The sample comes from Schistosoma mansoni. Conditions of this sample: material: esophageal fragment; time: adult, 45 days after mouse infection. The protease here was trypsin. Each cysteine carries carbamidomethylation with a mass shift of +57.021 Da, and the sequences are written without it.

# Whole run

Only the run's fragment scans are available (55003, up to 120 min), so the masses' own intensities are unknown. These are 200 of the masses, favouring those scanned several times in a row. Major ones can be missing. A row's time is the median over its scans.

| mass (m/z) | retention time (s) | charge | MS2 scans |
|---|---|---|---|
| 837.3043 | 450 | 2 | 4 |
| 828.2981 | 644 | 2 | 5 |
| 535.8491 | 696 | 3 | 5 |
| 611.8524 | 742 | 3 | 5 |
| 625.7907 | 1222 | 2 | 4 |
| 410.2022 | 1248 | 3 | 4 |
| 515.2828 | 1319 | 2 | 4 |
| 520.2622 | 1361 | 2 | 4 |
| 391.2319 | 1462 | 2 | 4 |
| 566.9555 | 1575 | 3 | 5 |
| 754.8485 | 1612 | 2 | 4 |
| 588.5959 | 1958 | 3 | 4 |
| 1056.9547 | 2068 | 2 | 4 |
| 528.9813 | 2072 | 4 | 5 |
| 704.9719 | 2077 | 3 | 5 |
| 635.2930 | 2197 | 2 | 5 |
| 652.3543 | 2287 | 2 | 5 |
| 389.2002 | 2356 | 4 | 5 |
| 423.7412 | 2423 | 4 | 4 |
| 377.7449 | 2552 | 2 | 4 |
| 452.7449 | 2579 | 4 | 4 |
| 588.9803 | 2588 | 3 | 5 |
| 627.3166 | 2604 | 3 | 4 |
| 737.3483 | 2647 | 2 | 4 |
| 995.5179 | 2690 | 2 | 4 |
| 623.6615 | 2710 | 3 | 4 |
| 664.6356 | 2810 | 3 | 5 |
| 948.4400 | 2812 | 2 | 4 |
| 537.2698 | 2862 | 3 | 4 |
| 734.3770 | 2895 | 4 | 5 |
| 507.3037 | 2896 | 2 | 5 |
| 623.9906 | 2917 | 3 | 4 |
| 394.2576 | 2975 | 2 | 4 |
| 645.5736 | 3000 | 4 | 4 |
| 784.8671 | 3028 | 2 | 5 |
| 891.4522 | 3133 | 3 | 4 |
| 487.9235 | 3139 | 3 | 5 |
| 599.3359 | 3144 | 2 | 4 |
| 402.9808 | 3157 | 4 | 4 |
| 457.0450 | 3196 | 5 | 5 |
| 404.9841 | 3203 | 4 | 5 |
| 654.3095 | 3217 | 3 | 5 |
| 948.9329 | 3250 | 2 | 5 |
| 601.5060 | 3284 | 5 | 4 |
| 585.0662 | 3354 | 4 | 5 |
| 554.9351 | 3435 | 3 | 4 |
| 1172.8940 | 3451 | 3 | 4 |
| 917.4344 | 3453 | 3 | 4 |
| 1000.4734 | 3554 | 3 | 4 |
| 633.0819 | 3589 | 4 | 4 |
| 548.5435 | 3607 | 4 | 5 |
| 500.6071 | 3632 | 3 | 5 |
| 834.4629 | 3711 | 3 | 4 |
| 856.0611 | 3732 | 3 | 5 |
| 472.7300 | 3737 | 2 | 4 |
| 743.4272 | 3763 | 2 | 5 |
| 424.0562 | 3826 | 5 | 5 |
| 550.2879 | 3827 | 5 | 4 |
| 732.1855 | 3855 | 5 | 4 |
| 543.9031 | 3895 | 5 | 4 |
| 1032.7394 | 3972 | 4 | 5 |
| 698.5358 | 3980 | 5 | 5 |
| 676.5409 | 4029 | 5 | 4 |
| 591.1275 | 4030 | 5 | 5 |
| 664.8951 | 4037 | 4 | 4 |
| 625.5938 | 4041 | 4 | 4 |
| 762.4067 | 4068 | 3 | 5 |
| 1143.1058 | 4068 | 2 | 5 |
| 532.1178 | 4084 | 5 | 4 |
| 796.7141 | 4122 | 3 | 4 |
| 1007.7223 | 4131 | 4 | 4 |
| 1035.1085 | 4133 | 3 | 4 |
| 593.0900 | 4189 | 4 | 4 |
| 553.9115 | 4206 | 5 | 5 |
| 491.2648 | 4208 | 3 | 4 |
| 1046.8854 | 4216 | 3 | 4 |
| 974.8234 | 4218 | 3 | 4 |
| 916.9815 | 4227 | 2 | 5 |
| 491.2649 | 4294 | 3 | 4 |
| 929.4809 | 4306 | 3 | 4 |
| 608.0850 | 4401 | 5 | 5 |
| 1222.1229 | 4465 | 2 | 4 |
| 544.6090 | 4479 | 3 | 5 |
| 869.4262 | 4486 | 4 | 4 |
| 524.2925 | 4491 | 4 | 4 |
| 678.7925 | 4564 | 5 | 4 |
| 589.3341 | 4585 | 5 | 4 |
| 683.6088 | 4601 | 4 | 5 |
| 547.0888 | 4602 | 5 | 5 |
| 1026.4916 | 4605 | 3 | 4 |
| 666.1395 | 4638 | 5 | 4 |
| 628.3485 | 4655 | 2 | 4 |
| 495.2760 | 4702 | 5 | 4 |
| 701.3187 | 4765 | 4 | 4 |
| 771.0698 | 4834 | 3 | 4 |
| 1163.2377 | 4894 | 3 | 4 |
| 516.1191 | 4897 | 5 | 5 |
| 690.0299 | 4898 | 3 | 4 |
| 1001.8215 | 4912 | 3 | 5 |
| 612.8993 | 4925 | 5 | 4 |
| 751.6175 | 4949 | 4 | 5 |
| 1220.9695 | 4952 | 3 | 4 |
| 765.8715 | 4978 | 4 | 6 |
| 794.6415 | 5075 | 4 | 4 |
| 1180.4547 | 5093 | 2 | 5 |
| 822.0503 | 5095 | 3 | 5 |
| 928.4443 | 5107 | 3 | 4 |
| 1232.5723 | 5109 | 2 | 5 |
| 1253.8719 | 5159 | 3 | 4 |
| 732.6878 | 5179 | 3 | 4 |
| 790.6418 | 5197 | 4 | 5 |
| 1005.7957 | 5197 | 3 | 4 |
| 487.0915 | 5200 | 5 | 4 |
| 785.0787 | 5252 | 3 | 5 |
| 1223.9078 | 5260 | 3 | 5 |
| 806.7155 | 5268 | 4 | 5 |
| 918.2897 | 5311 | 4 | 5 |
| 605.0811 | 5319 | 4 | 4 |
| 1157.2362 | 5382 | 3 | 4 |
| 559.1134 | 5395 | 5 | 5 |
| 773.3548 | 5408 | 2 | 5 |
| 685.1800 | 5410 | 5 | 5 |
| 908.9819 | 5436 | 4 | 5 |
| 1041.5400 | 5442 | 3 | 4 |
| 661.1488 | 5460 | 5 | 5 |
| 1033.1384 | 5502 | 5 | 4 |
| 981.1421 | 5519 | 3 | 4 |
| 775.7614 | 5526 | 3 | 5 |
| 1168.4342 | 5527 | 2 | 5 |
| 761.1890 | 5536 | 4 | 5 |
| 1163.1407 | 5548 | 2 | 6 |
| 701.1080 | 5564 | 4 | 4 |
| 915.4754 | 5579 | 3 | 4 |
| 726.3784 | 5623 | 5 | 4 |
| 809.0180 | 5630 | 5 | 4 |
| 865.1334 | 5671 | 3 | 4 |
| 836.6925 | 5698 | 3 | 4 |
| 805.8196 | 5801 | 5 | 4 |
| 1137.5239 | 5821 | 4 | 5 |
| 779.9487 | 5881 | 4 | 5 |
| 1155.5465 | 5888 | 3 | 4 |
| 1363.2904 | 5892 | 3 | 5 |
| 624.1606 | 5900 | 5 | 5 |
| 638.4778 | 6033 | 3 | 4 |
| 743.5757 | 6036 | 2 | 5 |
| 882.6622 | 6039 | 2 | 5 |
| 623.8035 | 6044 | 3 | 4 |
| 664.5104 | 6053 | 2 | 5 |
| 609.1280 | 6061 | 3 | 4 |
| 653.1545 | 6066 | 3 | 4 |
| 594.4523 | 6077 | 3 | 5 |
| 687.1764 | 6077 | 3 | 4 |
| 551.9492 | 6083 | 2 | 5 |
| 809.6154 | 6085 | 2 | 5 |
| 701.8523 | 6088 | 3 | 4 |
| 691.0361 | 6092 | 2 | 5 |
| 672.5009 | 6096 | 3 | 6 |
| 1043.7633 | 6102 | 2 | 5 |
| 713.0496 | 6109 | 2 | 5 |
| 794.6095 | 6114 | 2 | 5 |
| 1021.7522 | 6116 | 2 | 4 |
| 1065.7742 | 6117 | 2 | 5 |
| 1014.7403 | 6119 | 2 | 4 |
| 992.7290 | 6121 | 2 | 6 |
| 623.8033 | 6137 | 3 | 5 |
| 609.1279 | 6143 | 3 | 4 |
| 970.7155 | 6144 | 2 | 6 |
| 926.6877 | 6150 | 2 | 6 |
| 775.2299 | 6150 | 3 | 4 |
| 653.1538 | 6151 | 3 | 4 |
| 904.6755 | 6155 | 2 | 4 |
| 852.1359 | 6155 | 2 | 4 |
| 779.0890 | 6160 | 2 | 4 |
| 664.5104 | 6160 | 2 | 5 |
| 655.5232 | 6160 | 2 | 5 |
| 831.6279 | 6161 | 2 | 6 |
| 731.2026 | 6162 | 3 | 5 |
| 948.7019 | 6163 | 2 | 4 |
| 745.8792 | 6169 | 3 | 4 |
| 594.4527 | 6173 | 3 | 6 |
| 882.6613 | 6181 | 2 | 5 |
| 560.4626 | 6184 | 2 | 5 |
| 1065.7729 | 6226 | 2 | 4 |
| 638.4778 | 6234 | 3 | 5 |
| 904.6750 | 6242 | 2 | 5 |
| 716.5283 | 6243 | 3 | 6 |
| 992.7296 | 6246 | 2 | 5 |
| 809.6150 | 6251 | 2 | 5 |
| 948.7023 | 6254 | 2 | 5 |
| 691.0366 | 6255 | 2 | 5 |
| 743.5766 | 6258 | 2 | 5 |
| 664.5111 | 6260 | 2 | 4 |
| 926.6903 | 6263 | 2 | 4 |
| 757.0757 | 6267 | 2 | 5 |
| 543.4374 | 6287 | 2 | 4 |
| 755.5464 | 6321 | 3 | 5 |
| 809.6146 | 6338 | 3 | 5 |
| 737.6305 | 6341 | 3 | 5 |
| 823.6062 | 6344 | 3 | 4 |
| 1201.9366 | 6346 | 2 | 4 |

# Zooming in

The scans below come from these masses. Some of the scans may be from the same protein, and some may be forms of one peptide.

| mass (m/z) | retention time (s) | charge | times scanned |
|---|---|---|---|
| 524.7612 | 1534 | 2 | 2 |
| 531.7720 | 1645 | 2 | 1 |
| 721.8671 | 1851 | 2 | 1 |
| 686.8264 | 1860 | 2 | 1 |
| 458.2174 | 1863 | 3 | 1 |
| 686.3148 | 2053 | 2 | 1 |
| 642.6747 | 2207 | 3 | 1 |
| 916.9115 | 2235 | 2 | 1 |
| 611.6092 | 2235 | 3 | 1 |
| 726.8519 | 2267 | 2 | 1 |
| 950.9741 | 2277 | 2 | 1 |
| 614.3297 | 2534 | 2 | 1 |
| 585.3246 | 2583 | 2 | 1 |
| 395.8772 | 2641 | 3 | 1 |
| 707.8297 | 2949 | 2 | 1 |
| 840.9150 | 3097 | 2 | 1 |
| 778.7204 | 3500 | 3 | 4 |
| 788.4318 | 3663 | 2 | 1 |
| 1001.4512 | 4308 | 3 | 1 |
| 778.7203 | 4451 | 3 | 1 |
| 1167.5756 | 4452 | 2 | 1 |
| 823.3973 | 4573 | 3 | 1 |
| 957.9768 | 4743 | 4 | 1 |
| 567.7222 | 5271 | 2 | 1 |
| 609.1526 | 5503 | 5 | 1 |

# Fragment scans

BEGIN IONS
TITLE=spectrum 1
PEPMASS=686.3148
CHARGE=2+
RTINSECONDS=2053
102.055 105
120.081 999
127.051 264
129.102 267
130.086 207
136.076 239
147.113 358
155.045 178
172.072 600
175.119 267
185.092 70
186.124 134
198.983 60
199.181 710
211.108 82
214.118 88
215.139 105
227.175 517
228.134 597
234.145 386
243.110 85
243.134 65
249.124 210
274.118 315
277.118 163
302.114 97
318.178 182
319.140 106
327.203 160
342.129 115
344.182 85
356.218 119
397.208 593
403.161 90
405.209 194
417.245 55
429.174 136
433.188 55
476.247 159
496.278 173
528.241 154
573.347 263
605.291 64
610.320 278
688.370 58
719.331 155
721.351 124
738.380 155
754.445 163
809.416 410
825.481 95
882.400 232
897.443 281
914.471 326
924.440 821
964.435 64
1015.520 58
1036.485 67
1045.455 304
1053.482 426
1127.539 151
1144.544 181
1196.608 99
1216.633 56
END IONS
Best hit: GNFEDAQNVYSK
Estimated confidence: 99%
Protein: ER membrane protein complex subunit 2 (A0A3Q0KTC8)
Fragment assignments: 147.113: y1; 234.145: y2; 397.208: y3; 496.278: y4; 610.320: y5; 738.380: y6; 809.416: y7; 405.209: y7 2+; 924.440: y8; 1053.482: y9; 172.072: b2; 319.140: b3; 129.102: y1-H2O; 130.086: y1-NH3; 721.351: y6-NH3; 155.045: b2-NH3; 302.114: b3-NH3; 186.124: internal NV-CO; 214.118: internal NV; 243.110: internal QN; 249.124: internal FE-CO; 277.118: internal FE; 429.174: internal DAQN; 102.055: Imm-E; 120.081: Imm-F; 136.076: Imm-Y

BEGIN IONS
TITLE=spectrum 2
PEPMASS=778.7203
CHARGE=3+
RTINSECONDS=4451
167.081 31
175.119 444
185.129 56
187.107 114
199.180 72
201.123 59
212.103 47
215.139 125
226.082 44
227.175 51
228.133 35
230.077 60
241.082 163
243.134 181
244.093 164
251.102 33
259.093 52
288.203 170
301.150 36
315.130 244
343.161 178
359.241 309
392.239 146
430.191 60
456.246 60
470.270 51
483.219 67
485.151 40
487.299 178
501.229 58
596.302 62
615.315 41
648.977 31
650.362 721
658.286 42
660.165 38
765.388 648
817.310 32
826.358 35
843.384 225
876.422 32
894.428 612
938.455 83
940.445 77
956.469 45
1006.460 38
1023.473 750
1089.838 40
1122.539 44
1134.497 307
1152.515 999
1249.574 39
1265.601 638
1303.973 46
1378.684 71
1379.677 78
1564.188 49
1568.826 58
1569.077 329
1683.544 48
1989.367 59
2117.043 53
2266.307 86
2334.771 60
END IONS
Best hit: SVNEALNDLLIEEEDYQALR
Estimated confidence: 99%
Protein: Clathrin heavy chain (A0A3Q0KQD5)
Fragment assignments: 175.119: y1; 288.203: y2; 359.241: y3; 487.299: y4; 650.362: y5; 765.388: y6; 894.428: y7; 1023.473: y8; 1152.515: y9; 1265.601: y10; 1378.684: y11; 187.107: b2; 301.150: b3; 430.191: b4; 501.229: b5; 843.384: b8; 956.469: b9; 470.270: y4-NH3; 876.422: y7-H2O; 1134.497: y9-H2O; 483.219: b5-H2O; 596.302: b6-H2O; 826.358: b8-NH3; 938.455: b9-H2O; 185.129: internal AL; 199.180: internal LL-CO; 215.139: internal IE-CO; 226.082: internal NE-H2O; 227.175: internal LL; 228.133: internal LN; 230.077: internal ND; 241.082: internal EE-H2O; 243.134: internal IE; 244.093: internal NE; 259.093: internal EE; 315.130: internal NEA; 343.161: internal VNE; 456.246: internal LNDL; 1379.677: y11 M+1

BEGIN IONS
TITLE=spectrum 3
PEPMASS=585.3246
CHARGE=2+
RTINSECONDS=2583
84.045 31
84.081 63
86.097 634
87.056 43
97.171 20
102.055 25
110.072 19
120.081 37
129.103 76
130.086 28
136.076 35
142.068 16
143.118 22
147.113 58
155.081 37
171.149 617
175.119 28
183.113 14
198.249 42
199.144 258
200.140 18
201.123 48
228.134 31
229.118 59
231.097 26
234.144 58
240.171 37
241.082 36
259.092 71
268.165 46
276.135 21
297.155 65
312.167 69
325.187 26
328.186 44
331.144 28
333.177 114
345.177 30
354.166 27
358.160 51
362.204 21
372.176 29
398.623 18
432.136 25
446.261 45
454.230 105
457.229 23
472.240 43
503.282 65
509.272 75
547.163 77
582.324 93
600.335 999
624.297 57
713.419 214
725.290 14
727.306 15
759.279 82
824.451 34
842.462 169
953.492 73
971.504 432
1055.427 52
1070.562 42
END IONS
Best hit: VVEELPGIGEK
Estimated confidence: 99%
Protein: Barrier-to-autointegration factor-like protein (G4V9G9)
Fragment assignments: 147.113: y1; 333.177: y3; 446.261: y4; 503.282: y5; 600.335: y6; 713.419: y7; 842.462: y8; 971.504: y9; 199.144: b2; 328.186: b3; 457.229: b4; 129.103: y1-H2O; 130.086: y1-NH3; 582.324: y6-H2O; 824.451: y8-H2O; 953.492: y9-H2O; 171.149: a2; 155.081: internal PG; 201.123: internal VE-CO; 228.134: internal GIG; 229.118: internal VE; 231.097: internal EE-CO; 241.082: internal EE-H2O; 259.092: internal EE; 268.165: internal LPG; 325.187: internal PGIG; 354.166: internal EEL-H2O; 358.160: internal VEE; 372.176: internal EEL; 454.230: internal PGIGE; 84.045: Imm-E-H2O; 84.081: Imm-K-NH3; 86.097: Imm-L/I; 102.055: Imm-E

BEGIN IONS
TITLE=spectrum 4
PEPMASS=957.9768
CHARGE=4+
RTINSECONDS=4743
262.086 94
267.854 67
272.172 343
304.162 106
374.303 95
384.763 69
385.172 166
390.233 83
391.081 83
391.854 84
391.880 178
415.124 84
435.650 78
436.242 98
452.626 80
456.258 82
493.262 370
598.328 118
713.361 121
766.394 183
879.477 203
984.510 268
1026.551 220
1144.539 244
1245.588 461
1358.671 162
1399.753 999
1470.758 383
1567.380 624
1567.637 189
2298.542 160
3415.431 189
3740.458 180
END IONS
Best hit: AYYSQACLLCPNNLRSLYGLLLTCSALDNHLSK
Estimated confidence: 60%
Protein: ER membrane protein complex subunit 2 (A0A3Q0KTC8), if the peptide is right
Fragment assignments: 598.328: y5; 713.361: y6; 984.510: y9; 1144.539: y10; 1245.588: y11; 1358.671: y12

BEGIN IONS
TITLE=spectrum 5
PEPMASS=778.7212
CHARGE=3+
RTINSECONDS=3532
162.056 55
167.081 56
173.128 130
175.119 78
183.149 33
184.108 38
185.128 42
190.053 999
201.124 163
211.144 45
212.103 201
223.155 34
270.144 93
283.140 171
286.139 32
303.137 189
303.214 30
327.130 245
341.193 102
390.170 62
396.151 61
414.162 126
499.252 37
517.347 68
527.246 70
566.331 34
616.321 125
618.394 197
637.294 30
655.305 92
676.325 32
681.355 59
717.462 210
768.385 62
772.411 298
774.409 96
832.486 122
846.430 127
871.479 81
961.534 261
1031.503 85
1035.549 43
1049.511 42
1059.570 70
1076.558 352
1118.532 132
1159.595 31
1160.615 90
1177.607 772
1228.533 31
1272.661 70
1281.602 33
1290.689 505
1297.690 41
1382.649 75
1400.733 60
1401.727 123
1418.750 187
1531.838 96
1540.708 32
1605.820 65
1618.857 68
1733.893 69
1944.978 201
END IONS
Best hit: [+42.0106]-M[+15.9949]LSPNDSLQLTDEDVTTLRK
Estimated confidence: 99%
Protein: OCIA domain-containing protein (G4VJT4)
Fragment assignments: 303.214: y2; 517.347: y4; 618.394: y5; 717.462: y6; 832.486: y7; 961.534: y8; 1076.558: y9; 1177.607: y10; 1290.689: y11; 1418.750: y12; 1531.838: y13; 1618.857: y14; 1733.893: y15; 1944.978: y17; 190.053: b1; 303.137: b2; 390.170: b3; 1159.595: y10-H2O; 1400.733: y12-H2O; 1401.727: y12-NH3; 162.056: a1; 173.128: internal LS-CO; 184.108: internal PN-CO; 201.124: internal LS; 212.103: internal PN; 327.130: internal PND; 414.162: internal SPND; 527.246: internal PNDSL; 655.305: internal PNDSLQ

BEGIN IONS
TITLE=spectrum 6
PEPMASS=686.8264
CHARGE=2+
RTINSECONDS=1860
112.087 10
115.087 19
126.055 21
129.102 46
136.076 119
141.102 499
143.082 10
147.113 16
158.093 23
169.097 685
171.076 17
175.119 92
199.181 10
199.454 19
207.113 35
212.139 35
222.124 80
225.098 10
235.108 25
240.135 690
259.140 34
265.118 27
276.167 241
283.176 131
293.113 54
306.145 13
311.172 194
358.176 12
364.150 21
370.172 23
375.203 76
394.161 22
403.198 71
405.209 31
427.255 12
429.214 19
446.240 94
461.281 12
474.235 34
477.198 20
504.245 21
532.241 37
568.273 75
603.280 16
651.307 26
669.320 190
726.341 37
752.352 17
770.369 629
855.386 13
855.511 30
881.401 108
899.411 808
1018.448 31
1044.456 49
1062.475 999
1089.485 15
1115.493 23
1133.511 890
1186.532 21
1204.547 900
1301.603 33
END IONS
Best hit: APAAYETTYETR
Estimated confidence: 99%
Protein: Putative marvel-containing potential lipid raft-associated protein (G4VKT0)
Fragment assignments: 175.119: y1; 276.167: y2; 405.209: y3; 568.273: y4; 669.320: y5; 770.369: y6; 899.411: y7; 1062.475: y8; 1133.511: y9; 1204.547: y10; 1301.603: y11; 651.307: y11 2+; 169.097: b2; 240.135: b3; 311.172: b4; 474.235: b5; 603.280: b6; 158.093: y1-NH3; 259.140: y2-NH3; 752.352: y6-H2O; 881.401: y7-H2O; 1044.456: y8-H2O; 1115.493: y9-H2O; 1186.532: y10-H2O; 222.124: b3-H2O; 141.102: a2; 212.139: a3; 283.176: a4; 446.240: a5; 115.087: internal AA-CO; 143.082: internal AA; 207.113: internal AY-CO; 235.108: internal AY; 265.118: internal TY; 293.113: internal YE; 306.145: internal AAY; 364.150: internal AYE; 394.161: internal YET; 403.198: internal PAAY; 532.241: internal PAAYE; 112.087: Imm-R-NH3; 136.076: Imm-Y

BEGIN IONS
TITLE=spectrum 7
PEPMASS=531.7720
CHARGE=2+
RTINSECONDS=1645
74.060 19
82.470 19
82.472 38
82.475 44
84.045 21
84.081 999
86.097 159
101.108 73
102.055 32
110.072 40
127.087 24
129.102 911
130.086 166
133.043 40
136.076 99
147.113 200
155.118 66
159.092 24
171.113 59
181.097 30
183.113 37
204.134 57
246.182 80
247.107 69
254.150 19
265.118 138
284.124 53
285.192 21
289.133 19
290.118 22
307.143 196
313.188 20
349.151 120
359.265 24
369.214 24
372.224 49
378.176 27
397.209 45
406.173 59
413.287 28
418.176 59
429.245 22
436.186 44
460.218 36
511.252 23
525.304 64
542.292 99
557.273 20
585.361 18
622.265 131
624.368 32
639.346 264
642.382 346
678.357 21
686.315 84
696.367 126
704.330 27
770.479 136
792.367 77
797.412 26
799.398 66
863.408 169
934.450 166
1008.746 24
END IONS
Best hit: KAAGIWECK
Estimated confidence: 99%
Protein: Large ribosomal subunit protein eL43 (O17307)
Fragment assignments: 147.113: y1; 307.143: y2; 436.186: y3; 622.265: y4; 792.367: y6; 863.408: y7; 934.450: y8; 129.102: y1-H2O; 130.086: y1-NH3; 289.133: y2-H2O; 290.118: y2-NH3; 418.176: y3-H2O; 183.113: b2-NH3; 254.150: b3-NH3; 101.108: a1; 313.188: internal AAGI; 84.045: Imm-E-H2O; 84.081: Imm-K-NH3; 86.097: Imm-L/I; 102.055: Imm-E; 133.043: Imm-C(cam); 159.092: Imm-W
Probable co-eluting peptide: EYKGPEIVK (2+, m/z 531.80): 246.182: y2; 359.265: y3; 585.361: y5; 642.382: y6; 770.479: y7

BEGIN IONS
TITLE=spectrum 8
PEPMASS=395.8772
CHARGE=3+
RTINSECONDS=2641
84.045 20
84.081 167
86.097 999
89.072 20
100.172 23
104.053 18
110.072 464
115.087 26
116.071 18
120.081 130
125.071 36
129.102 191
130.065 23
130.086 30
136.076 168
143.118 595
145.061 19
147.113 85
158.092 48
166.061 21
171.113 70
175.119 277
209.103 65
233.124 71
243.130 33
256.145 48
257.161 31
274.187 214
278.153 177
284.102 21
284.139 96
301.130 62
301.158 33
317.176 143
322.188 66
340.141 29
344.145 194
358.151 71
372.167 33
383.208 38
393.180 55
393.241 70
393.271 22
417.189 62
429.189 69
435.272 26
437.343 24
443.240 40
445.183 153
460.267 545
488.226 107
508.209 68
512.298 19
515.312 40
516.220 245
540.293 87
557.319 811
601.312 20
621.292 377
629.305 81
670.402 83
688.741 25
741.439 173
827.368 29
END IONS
Best hit: SGYHALPWVR
Estimated confidence: 99%
Protein: Putative clathrin coat assembly protein ap-1 (A0A3Q0KGX2)
Fragment assignments: 175.119: y1; 274.187: y2; 460.267: y3; 557.319: y4; 670.402: y5; 741.439: y6; 145.061: b2; 445.183: b4; 516.220: b5; 629.305: b6; 158.092: y1-NH3; 257.161: y2-NH3; 443.240: y3-NH3; 540.293: y4-NH3; 417.189: a4; 488.226: a5; 601.312: a6; 209.103: internal HA; 256.145: internal PW-CO; 284.139: internal PW; 301.130: internal YH; 322.188: internal HAL; 358.151: internal GYH; 372.167: internal YHA; 383.208: internal PWV; 429.189: internal GYHA; 86.097: Imm-L/I; 110.072: Imm-H; 136.076: Imm-Y

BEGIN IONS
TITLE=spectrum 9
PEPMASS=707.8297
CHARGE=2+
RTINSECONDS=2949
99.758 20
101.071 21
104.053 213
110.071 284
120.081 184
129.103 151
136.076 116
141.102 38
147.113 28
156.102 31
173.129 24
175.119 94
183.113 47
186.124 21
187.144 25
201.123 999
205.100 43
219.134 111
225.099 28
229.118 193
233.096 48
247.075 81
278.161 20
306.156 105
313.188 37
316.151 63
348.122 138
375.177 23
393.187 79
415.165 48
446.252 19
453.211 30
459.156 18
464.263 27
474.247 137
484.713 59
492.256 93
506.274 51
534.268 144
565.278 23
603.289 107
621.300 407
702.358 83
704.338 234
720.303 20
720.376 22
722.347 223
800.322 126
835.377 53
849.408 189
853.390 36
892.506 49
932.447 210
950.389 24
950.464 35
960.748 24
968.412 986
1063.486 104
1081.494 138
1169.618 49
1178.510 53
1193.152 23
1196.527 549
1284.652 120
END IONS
Best hit: DIPAHSVETMDLS
Estimated confidence: 99%
Protein: Proteasome subunit beta (G4VSW3)
Fragment assignments: 219.134: y2; 229.118: b2; 534.268: b5; 621.300: b6; 849.408: b8; 950.464: b9; 1081.494: b10; 1196.527: b11; 316.151: y3-H2O; 603.289: b6-H2O; 702.358: b7-H2O; 932.447: b9-H2O; 1063.486: b10-H2O; 1178.510: b11-H2O; 201.123: a2; 506.274: a5; 205.100: internal TM-CO; 225.099: internal HS; 233.096: internal TM; 247.075: internal MD; 306.156: internal PAH; 348.122: internal TMD; 393.187: internal PAHS; 453.211: internal HSVE; 492.256: internal PAHSV; 104.053: Imm-M; 110.071: Imm-H

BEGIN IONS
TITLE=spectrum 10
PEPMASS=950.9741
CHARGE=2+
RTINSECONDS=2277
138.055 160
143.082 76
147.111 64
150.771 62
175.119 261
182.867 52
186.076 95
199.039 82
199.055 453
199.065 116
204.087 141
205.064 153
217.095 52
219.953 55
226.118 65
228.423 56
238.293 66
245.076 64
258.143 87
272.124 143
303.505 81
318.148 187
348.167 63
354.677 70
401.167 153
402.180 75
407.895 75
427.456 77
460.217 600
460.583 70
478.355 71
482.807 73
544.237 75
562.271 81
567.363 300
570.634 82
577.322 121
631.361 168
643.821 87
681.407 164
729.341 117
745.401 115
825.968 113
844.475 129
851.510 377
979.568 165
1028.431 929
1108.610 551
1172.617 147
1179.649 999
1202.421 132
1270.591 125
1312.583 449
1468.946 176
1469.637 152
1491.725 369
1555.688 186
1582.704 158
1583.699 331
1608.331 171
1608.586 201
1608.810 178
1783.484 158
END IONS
Best hit: AAEEEKAEQAVNPLVM[+15.9949]R
Estimated confidence: 90%
Protein: Clathrin heavy chain (A0A3Q0KQD5)
Fragment assignments: 175.119: y1; 631.361: y5; 745.401: y6; 844.475: y7; 1172.617: y10; 143.082: b2; 272.124: b3; 401.167: b4; 729.341: b7; 1270.591: b12; 567.363: y5-CH4SO; 681.407: y6-CH4SO; 851.510: y8-CH4SO; 979.568: y9-CH4SO; 1108.610: y10-CH4SO; 1179.649: y11-CH4SO

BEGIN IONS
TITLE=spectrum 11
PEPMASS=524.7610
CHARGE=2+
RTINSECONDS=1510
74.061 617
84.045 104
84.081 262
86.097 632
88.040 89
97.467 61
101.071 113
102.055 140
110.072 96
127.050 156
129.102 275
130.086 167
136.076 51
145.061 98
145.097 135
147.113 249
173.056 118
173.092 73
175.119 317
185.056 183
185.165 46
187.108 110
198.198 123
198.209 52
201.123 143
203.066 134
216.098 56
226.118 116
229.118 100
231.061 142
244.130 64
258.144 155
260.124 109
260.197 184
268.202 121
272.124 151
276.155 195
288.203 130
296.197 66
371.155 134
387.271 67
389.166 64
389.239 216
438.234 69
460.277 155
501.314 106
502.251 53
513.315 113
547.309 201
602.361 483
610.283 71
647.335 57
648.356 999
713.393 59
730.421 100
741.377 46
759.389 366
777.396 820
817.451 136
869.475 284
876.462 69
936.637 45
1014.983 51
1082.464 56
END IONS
Best hit: GDVETSAIEK
Estimated confidence: 99%
Protein: Putative clathrin coat assembly protein ap-1 (A0A3Q0KGX2)
Fragment assignments: 147.113: y1; 276.155: y2; 389.239: y3; 460.277: y4; 547.309: y5; 648.356: y6; 777.396: y7; 876.462: y8; 173.056: b2; 272.124: b3; 129.102: y1-H2O; 130.086: y1-NH3; 258.144: y2-H2O; 759.389: y7-H2O; 145.061: a2; 244.130: a3; 201.123: internal VE-CO; 229.118: internal VE; 260.124: internal TSA; 389.166: internal ETSA; 74.061: Imm-T; 84.045: Imm-E-H2O; 84.081: Imm-K-NH3; 86.097: Imm-L/I; 88.040: Imm-D; 102.055: Imm-E

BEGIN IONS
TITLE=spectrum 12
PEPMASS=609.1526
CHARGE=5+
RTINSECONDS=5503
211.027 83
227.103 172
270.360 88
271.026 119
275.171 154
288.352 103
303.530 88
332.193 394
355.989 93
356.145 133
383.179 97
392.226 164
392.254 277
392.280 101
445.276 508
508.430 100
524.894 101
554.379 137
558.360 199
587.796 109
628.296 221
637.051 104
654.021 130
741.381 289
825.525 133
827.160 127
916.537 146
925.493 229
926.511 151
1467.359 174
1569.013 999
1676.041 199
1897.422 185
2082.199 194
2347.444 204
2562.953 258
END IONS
Best hit: unknown

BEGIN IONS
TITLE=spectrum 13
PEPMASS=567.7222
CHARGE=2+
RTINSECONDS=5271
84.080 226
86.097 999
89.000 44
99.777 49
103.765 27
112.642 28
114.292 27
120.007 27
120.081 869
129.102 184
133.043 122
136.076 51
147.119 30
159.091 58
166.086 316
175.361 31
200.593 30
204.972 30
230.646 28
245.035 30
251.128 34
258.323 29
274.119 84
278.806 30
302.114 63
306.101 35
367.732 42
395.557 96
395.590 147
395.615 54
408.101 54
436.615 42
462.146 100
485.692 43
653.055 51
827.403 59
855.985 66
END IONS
Best hit: unidentified

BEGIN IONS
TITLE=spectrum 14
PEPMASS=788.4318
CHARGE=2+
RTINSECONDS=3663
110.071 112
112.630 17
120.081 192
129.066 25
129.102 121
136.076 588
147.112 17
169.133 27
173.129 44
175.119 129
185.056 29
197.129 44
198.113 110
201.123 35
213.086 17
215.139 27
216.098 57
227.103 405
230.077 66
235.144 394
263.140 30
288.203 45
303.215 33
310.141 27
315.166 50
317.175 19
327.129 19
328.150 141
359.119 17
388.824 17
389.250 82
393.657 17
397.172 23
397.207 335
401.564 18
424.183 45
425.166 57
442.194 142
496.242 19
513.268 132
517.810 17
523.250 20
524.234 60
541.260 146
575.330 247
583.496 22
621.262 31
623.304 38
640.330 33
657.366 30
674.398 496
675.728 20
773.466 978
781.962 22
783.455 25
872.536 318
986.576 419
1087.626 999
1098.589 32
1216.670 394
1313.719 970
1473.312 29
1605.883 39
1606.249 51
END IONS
Best hit: YVPETNVVVWTIR
Estimated confidence: 99%
Protein: Putative clathrin coat assembly protein ap-1 (A0A3Q0KGX2)
Fragment assignments: 175.119: y1; 288.203: y2; 389.250: y3; 575.330: y4; 674.398: y5; 773.466: y6; 872.536: y7; 986.576: y8; 1087.626: y9; 1216.670: y10; 1313.719: y11; 657.366: y11 2+; 263.140: b2; 235.144: a2; 169.133: internal VP-CO; 197.129: internal VP; 215.139: internal TI; 216.098: internal TN; 227.103: internal PE; 310.141: internal PET-H2O; 315.166: internal TNV; 328.150: internal PET; 442.194: internal PETN; 541.260: internal PETNV; 640.330: internal PETNVV; 136.076: Imm-Y

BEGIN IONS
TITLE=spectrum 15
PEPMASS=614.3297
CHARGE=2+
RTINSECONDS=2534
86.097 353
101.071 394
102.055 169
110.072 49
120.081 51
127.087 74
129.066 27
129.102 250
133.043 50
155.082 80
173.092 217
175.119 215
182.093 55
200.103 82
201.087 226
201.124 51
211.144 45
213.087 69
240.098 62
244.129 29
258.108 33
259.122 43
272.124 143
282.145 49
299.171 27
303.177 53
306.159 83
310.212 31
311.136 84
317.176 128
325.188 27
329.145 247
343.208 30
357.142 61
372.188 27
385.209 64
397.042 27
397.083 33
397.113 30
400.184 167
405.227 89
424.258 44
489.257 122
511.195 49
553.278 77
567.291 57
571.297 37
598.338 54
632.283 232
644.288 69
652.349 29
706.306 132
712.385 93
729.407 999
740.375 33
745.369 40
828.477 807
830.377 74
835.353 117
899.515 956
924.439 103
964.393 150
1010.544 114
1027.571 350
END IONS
Best hit: AEQAVNPLVMR
Estimated confidence: 99%
Protein: Clathrin heavy chain (A0A3Q0KQD5)
Fragment assignments: 175.119: y1; 306.159: y2; 405.227: y3; 729.407: y6; 828.477: y7; 899.515: y8; 1027.571: y9; 201.087: b2; 329.145: b3; 400.184: b4; 598.338: y5-NH3; 712.385: y6-NH3; 1010.544: y9-NH3; 311.136: b3-H2O; 173.092: a2; 372.188: a4; 200.103: internal QA; 211.144: internal PL; 240.098: internal EQ-H2O; 258.108: internal EQ; 299.171: internal QAV; 310.212: internal PLV; 325.188: internal NPL; 424.258: internal VNPL; 86.097: Imm-L/I; 101.071: Imm-Q; 102.055: Imm-E

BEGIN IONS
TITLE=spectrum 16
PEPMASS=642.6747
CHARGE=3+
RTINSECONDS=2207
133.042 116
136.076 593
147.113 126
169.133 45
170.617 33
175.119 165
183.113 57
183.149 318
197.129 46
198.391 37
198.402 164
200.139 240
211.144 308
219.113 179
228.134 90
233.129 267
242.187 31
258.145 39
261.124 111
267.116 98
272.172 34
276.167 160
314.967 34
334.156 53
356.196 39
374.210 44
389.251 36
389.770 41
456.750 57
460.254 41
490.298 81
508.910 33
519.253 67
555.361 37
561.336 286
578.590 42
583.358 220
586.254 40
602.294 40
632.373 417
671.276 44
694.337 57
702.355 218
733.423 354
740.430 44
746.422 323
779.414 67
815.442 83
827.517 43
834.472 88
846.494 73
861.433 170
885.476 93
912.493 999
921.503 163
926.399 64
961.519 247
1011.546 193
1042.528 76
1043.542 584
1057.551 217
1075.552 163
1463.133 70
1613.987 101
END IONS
Best hit: KVVAGGAYVCSTTAATTIR
Estimated confidence: 98%
Protein: Large ribosomal subunit protein eL43 (O17307)
Fragment assignments: 175.119: y1; 389.251: y3; 490.298: y4; 561.336: y5; 632.373: y6; 733.423: y7; 834.472: y8; 921.503: y9; 583.358: b7; 746.422: b8; 211.144: b2-NH3; 555.361: a7; 228.134: internal VAG; 133.042: Imm-C(cam); 136.076: Imm-Y
Probable co-eluting peptide: LPYPINQNAQK (2+, m/z 643.35): 147.113: y1; 374.210: b3; 460.254: y4; 702.355: y6; 815.442: y7; 912.493: y8; 1075.552: y9

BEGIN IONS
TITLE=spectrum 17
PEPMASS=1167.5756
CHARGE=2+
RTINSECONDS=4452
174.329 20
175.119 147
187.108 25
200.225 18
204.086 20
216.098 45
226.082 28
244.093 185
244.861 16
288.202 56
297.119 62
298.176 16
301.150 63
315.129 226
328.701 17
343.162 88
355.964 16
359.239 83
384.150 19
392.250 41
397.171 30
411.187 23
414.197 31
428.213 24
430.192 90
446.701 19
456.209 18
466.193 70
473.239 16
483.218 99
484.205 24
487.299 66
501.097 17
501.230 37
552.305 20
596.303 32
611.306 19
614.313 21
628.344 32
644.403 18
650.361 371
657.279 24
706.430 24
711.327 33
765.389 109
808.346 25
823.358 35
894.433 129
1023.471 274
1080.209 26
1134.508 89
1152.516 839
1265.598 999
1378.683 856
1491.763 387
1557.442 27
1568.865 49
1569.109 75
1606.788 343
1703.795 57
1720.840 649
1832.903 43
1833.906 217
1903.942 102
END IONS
The same neutral mass as scan 2, at another charge and at about the same time. The peaks in common include that scan's y4, y5, y6, y7, y8, y9, y10 and y11.
Best hit: SVNEALNDLLIEEEDYQALR
Estimated confidence: 99%
Protein: Clathrin heavy chain (A0A3Q0KQD5)
Fragment assignments: 175.119: y1; 288.202: y2; 359.239: y3; 487.299: y4; 650.361: y5; 765.389: y6; 894.433: y7; 1023.471: y8; 1152.516: y9; 1265.598: y10; 1378.683: y11; 1491.763: y12; 1606.788: y13; 1720.840: y14; 1833.906: y15; 187.108: b2; 301.150: b3; 430.192: b4; 501.230: b5; 614.313: b6; 1134.508: y9-H2O; 1703.795: y14-NH3; 483.218: b5-H2O; 484.205: b5-NH3; 596.303: b6-H2O; 711.327: b7-NH3; 216.098: internal NE-CO; 226.082: internal NE-H2O; 244.093: internal NE; 297.119: internal NEA-H2O; 315.129: internal NEA; 343.162: internal VNE; 414.197: internal VNEA; 428.213: internal NEAL

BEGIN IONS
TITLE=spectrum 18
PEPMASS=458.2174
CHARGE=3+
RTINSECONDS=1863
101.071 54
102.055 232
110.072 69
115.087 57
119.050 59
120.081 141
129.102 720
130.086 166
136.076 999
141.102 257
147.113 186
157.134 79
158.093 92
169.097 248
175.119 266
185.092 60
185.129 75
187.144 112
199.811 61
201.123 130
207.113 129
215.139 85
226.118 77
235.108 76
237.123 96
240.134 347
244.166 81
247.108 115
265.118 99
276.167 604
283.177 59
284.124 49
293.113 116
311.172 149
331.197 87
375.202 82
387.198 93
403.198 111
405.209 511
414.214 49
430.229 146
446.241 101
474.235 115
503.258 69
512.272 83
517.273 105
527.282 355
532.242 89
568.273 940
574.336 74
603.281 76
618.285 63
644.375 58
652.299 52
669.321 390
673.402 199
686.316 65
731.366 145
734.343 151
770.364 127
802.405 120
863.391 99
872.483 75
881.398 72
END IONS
Same neutral mass as scan 6, in a different charge state and at about the same time. The peaks in common include that scan's b5, b6, y1, y2, y3, y4, y5 and y6.
Best hit: APAAYETTYETR
Estimated confidence: 99%
Protein: Putative marvel-containing potential lipid raft-associated protein (G4VKT0)
Fragment assignments: 175.119: y1; 276.167: y2; 405.209: y3; 568.273: y4; 669.321: y5; 770.364: y6; 169.097: b2; 240.134: b3; 311.172: b4; 474.235: b5; 603.281: b6; 158.093: y1-NH3; 387.198: y3-H2O; 652.299: y5-NH3; 881.398: y7-H2O; 686.316: b7-H2O; 141.102: a2; 283.177: a4; 446.241: a5; 207.113: internal AY-CO; 235.108: internal AY; 237.123: internal TY-CO; 247.108: internal TY-H2O; 265.118: internal TY; 293.113: internal YE; 403.198: internal PAAY; 532.242: internal PAAYE; 102.055: Imm-E; 136.076: Imm-Y

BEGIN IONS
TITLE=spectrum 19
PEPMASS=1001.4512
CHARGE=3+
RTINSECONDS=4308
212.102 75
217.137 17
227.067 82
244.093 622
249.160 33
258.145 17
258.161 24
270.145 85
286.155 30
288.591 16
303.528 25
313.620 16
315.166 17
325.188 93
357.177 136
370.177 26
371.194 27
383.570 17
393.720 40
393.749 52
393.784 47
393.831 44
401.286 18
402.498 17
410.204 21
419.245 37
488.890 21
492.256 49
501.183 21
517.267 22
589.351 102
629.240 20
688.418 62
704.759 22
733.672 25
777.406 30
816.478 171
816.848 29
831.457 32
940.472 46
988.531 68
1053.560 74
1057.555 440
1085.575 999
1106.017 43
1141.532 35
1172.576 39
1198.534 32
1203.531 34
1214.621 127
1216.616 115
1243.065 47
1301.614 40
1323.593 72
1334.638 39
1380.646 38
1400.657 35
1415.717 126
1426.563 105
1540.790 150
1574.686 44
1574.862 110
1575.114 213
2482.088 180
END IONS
Best hit: DQLYSDAMQYAWDSRDPETAEELLR
Estimated confidence: 90%
Protein: Clathrin heavy chain (A0A3Q0KQD5)
Fragment assignments: 401.286: y3; 831.457: y7; 1057.555: y9; 1172.576: y10; 1415.717: y12; 1198.534: y20 2+; 1323.593: y22 2+; 244.093: b2; 357.177: b3; 227.067: b2-NH3
Probable co-eluting peptide: STVTGIEM[+15.9949]FHQLLDQAEPGDQVGILMR (3+, m/z 1001.16): 419.245: y3; 589.351: y5; 688.418: y6; 816.478: y7; 1085.575: y10; 1214.621: y11

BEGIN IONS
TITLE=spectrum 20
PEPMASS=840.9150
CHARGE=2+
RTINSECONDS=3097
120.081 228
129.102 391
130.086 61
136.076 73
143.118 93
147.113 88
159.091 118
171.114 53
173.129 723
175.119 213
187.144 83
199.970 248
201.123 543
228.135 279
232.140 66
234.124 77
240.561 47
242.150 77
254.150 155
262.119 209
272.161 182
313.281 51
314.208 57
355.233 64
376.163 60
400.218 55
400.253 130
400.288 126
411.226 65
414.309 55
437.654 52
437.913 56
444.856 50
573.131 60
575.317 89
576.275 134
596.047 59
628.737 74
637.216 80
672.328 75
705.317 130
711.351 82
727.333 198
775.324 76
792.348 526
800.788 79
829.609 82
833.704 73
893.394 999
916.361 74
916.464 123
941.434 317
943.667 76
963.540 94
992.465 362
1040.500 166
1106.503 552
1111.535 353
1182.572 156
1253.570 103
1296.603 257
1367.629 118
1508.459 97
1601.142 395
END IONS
Best hit: SLLNFNVTSENNSNK
Estimated confidence: 99%
Protein: U1-type domain-containing protein (A0A5K4F754)
Fragment assignments: 147.113: y1; 576.275: y5; 705.317: y6; 792.348: y7; 893.394: y8; 992.465: y9; 1106.503: y10; 1253.570: y11; 1367.629: y12; 201.123: b2; 314.208: b3; 575.317: b5; 129.102: y1-H2O; 130.086: y1-NH3; 775.324: y7-NH3; 411.226: b4-NH3; 672.328: b6-NH3; 173.129: a2; 228.135: internal LN; 234.124: internal NF-CO; 262.119: internal NF; 376.163: internal NFN; 120.081: Imm-F
Probable co-eluting peptide: GITINAAVVDYSTSNR (2+, m/z 840.93): 171.114: b2; 175.119: y1; 272.161: b3; 727.333: y6; 941.434: y8; 1040.500: y9; 1111.535: y10; 1182.572: y11

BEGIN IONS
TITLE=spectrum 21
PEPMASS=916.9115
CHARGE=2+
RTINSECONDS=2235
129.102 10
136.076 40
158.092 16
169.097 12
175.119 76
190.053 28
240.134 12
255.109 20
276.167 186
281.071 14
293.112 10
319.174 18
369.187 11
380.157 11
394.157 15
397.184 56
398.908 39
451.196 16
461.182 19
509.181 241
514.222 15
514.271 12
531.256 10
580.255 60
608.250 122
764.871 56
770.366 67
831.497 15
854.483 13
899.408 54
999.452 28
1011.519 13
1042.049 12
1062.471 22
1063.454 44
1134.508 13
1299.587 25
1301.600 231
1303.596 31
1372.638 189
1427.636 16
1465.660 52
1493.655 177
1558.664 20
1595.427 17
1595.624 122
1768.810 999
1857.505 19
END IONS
Against scan 6, the neutral mass is about 460.17 Da heavier. The peaks in common include that scan's y1, y2, y6, y7, y8 and y11. Moved by the same mass: scan 6's b6 to 1063.454 (b9 here).
Best hit: [+42.0106]-M[+15.9949]DRAPAAYETTYETR
Estimated confidence: 99%
Protein: Putative marvel-containing potential lipid raft-associated protein (G4VKT0)
Fragment assignments: 175.119: y1; 276.167: y2; 770.366: y6; 899.408: y7; 1062.471: y8; 1301.600: y11; 1372.638: y12; 764.871: y13 2+; 190.053: b1; 461.182: b3; 1063.454: b9; 158.092: y1-NH3; 397.184: b3-CH4SO; 999.452: b9-CH4SO; 1493.655: b13-CH4SO; 240.134: internal APA; 394.157: internal YET; 136.076: Imm-Y

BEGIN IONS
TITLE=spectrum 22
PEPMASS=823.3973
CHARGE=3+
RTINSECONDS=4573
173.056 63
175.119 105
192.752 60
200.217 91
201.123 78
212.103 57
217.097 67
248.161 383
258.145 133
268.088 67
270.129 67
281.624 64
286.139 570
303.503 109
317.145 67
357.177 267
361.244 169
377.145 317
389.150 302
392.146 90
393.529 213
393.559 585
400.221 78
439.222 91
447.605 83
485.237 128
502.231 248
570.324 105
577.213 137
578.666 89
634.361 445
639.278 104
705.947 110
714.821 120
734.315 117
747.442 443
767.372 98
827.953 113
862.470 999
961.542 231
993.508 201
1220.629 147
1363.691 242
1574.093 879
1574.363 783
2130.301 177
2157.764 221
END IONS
Best hit: DGIAAGIFNDMGSGSNVDICIITK
Estimated confidence: 90%
Protein: Proteasome subunit beta (G4VSW3)
Fragment assignments: 248.161: y2; 361.244: y3; 634.361: y5; 747.442: y6; 862.470: y7; 961.542: y8; 1363.691: y13; 173.056: b2; 286.139: b3; 357.177: b4; 485.237: b6; 258.145: a3; 377.145: internal FND; 389.150: internal DIC; 502.231: internal DICI

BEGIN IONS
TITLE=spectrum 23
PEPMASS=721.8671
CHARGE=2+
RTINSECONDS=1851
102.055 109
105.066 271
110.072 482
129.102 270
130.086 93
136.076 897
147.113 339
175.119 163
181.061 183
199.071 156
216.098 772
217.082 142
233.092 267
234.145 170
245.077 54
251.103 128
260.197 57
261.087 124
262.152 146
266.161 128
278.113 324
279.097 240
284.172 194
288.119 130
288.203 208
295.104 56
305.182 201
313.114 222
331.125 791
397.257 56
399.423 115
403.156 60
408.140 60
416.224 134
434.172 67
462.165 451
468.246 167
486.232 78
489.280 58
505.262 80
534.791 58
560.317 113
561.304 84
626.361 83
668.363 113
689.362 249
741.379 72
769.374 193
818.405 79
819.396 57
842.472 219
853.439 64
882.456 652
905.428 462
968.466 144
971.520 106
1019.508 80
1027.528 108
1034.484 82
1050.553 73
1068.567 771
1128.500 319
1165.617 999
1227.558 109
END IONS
Best hit: YNPPEGTTSVLHK
Estimated confidence: 99%
Protein: Proteasome subunit beta (G4VSW3)
Fragment assignments: 147.113: y1; 284.172: y2; 397.257: y3; 842.472: y8; 971.520: y9; 1068.567: y10; 534.791: y10 2+; 1165.617: y11; 278.113: b2; 129.102: y1-H2O; 130.086: y1-NH3; 266.161: y2-H2O; 1050.553: y10-H2O; 261.087: b2-NH3; 288.119: internal EGT; 102.055: Imm-E; 110.072: Imm-H; 136.076: Imm-Y

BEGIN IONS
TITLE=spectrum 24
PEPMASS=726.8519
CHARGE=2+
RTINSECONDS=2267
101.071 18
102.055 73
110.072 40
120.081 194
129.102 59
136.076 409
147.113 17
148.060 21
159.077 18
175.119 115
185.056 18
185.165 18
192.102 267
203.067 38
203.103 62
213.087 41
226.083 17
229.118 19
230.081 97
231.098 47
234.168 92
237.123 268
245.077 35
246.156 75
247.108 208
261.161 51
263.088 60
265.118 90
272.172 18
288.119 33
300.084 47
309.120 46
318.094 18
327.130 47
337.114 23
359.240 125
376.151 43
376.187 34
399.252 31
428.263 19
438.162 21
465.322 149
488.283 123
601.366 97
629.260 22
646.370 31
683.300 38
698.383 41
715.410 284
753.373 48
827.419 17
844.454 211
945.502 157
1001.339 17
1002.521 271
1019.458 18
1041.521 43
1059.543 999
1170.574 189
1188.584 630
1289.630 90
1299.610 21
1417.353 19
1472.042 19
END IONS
Best hit: YTEGGTENLELAR
Estimated confidence: 99%
Protein: ER membrane protein complex subunit 2 (A0A3Q0KTC8)
Fragment assignments: 175.119: y1; 246.156: y2; 359.240: y3; 488.283: y4; 601.366: y5; 715.410: y6; 844.454: y7; 945.502: y8; 1002.521: y9; 1059.543: y10; 1188.584: y11; 1289.630: y12; 265.118: b2; 698.383: y6-NH3; 827.419: y7-NH3; 1170.574: y11-H2O; 247.108: b2-H2O; 376.151: b3-H2O; 237.123: a2; 159.077: internal GT; 203.103: internal TE-CO; 213.087: internal TE-H2O; 231.098: internal TE; 288.119: internal TEG; 102.055: Imm-E; 136.076: Imm-Y

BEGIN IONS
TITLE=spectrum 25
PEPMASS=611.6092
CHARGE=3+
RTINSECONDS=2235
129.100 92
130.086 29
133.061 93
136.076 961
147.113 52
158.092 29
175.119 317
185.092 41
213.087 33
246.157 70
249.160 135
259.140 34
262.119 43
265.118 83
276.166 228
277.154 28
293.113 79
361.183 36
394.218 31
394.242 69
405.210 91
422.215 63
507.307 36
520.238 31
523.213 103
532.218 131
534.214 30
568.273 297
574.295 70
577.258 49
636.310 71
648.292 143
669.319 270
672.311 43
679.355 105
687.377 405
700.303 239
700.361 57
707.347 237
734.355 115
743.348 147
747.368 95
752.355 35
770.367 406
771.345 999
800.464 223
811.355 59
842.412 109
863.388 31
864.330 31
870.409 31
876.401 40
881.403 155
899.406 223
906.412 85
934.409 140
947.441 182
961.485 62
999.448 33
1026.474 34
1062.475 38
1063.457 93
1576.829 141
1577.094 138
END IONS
The same neutral mass as scan 21, at another charge and at about the same time. The peaks in common include scan 21's b9, y1, y2, y6, y7 and y8.
Best hit: [+42.0106]-M[+15.9949]DRAPAAYETTYETR
Estimated confidence: 99%
Protein: Putative marvel-containing potential lipid raft-associated protein (G4VKT0)
Fragment assignments: 175.119: y1; 276.166: y2; 405.210: y3; 568.273: y4; 669.319: y5; 770.367: y6; 899.406: y7; 1062.475: y8; 532.218: b4; 700.303: b6; 771.345: b7; 934.409: b8; 1063.457: b9; 158.092: y1-NH3; 259.140: y2-NH3; 752.355: y6-H2O; 881.403: y7-H2O; 636.310: b6-CH4SO; 707.347: b7-CH4SO; 870.409: b8-CH4SO; 999.448: b9-CH4SO; 672.311: a6; 743.348: a7; 906.412: a8; 265.118: internal TY; 293.113: internal YE; 136.076: Imm-Y

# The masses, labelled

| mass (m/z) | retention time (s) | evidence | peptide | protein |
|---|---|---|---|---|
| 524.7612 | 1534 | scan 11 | GDVETSAIEK | Putative clathrin coat assembly protein ap-1 (A0A3Q0KGX2) |
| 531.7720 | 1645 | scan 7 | KAAGIWECK | Large ribosomal subunit protein eL43 (O17307) |
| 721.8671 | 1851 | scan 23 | YNPPEGTTSVLHK | Proteasome subunit beta (G4VSW3) |
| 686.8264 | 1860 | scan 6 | APAAYETTYETR | Putative marvel-containing potential lipid raft-associated protein (G4VKT0) |
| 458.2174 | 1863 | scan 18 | APAAYETTYETR | Putative marvel-containing potential lipid raft-associated protein (G4VKT0) |
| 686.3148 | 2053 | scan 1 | GNFEDAQNVYSK | ER membrane protein complex subunit 2 (A0A3Q0KTC8) |
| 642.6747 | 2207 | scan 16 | KVVAGGAYVCSTTAATTIR | Large ribosomal subunit protein eL43 (O17307) |
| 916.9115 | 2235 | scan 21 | [+42.0106]-M[+15.9949]DRAPAAYETTYETR | Putative marvel-containing potential lipid raft-associated protein (G4VKT0) |
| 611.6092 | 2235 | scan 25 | [+42.0106]-M[+15.9949]DRAPAAYETTYETR | Putative marvel-containing potential lipid raft-associated protein (G4VKT0) |
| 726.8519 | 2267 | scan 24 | YTEGGTENLELAR | ER membrane protein complex subunit 2 (A0A3Q0KTC8) |
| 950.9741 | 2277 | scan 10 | AAEEEKAEQAVNPLVM[+15.9949]R | Clathrin heavy chain (A0A3Q0KQD5) |
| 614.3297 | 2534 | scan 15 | AEQAVNPLVMR | Clathrin heavy chain (A0A3Q0KQD5) |
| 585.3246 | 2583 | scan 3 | VVEELPGIGEK | Barrier-to-autointegration factor-like protein (G4V9G9) |
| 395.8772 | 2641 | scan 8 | SGYHALPWVR | Putative clathrin coat assembly protein ap-1 (A0A3Q0KGX2) |
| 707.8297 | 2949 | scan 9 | DIPAHSVETMDLS | Proteasome subunit beta (G4VSW3) |
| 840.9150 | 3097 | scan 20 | SLLNFNVTSENNSNK | U1-type domain-containing protein (A0A5K4F754) |
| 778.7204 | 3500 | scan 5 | [+42.0106]-M[+15.9949]LSPNDSLQLTDEDVTTLRK | OCIA domain-containing protein (G4VJT4) |
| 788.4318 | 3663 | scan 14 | YVPETNVVVWTIR | Putative clathrin coat assembly protein ap-1 (A0A3Q0KGX2) |
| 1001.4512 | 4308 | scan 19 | DQLYSDAMQYAWDSRDPETAEELLR | Clathrin heavy chain (A0A3Q0KQD5) |
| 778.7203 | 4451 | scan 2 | SVNEALNDLLIEEEDYQALR | Clathrin heavy chain (A0A3Q0KQD5) |
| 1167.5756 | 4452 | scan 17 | SVNEALNDLLIEEEDYQALR | Clathrin heavy chain (A0A3Q0KQD5) |
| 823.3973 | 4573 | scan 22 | DGIAAGIFNDMGSGSNVDICIITK | Proteasome subunit beta (G4VSW3) |
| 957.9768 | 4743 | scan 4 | AYYSQACLLCPNNLRSLYGLLLTCSALDNHLSK (uncertain) | ER membrane protein complex subunit 2 (A0A3Q0KTC8), if the peptide is right |
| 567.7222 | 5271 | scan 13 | unlabelled | - |
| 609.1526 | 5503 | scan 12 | unlabelled | - |

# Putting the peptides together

- Scans 1 and 24: 2 peptides of ER membrane protein complex subunit 2 (A0A3Q0KTC8). These scans cover residues 132-143 and 231-243 of its 479 residues. Scan 4 may belong here too.
- Scans 2, 10, 15, 17 and 19: 4 peptides of Clathrin heavy chain (A0A3Q0KQD5). These scans cover residues 1465-1484, 1534-1558 and 1624-1640 of its 1685 residues.
- Scans 6, 18, 21 and 25: 2 peptides of Putative marvel-containing potential lipid raft-associated protein (G4VKT0). These scans cover residues 1-15 of its 215 residues.
- Scans 7 and 16: 2 peptides of Large ribosomal subunit protein eL43 (O17307). These scans cover residues 49-57 and 61-79 of its 91 residues.
- Scans 8, 11 and 14: 3 peptides of Putative clathrin coat assembly protein ap-1 (A0A3Q0KGX2). These scans cover residues 23-32, 333-345 and 401-410 of its 423 residues.
- Scans 9, 22 and 23: 3 peptides of Proteasome subunit beta (G4VSW3). These scans cover residues 195-218, 240-252 and 269-281 of its 281 residues.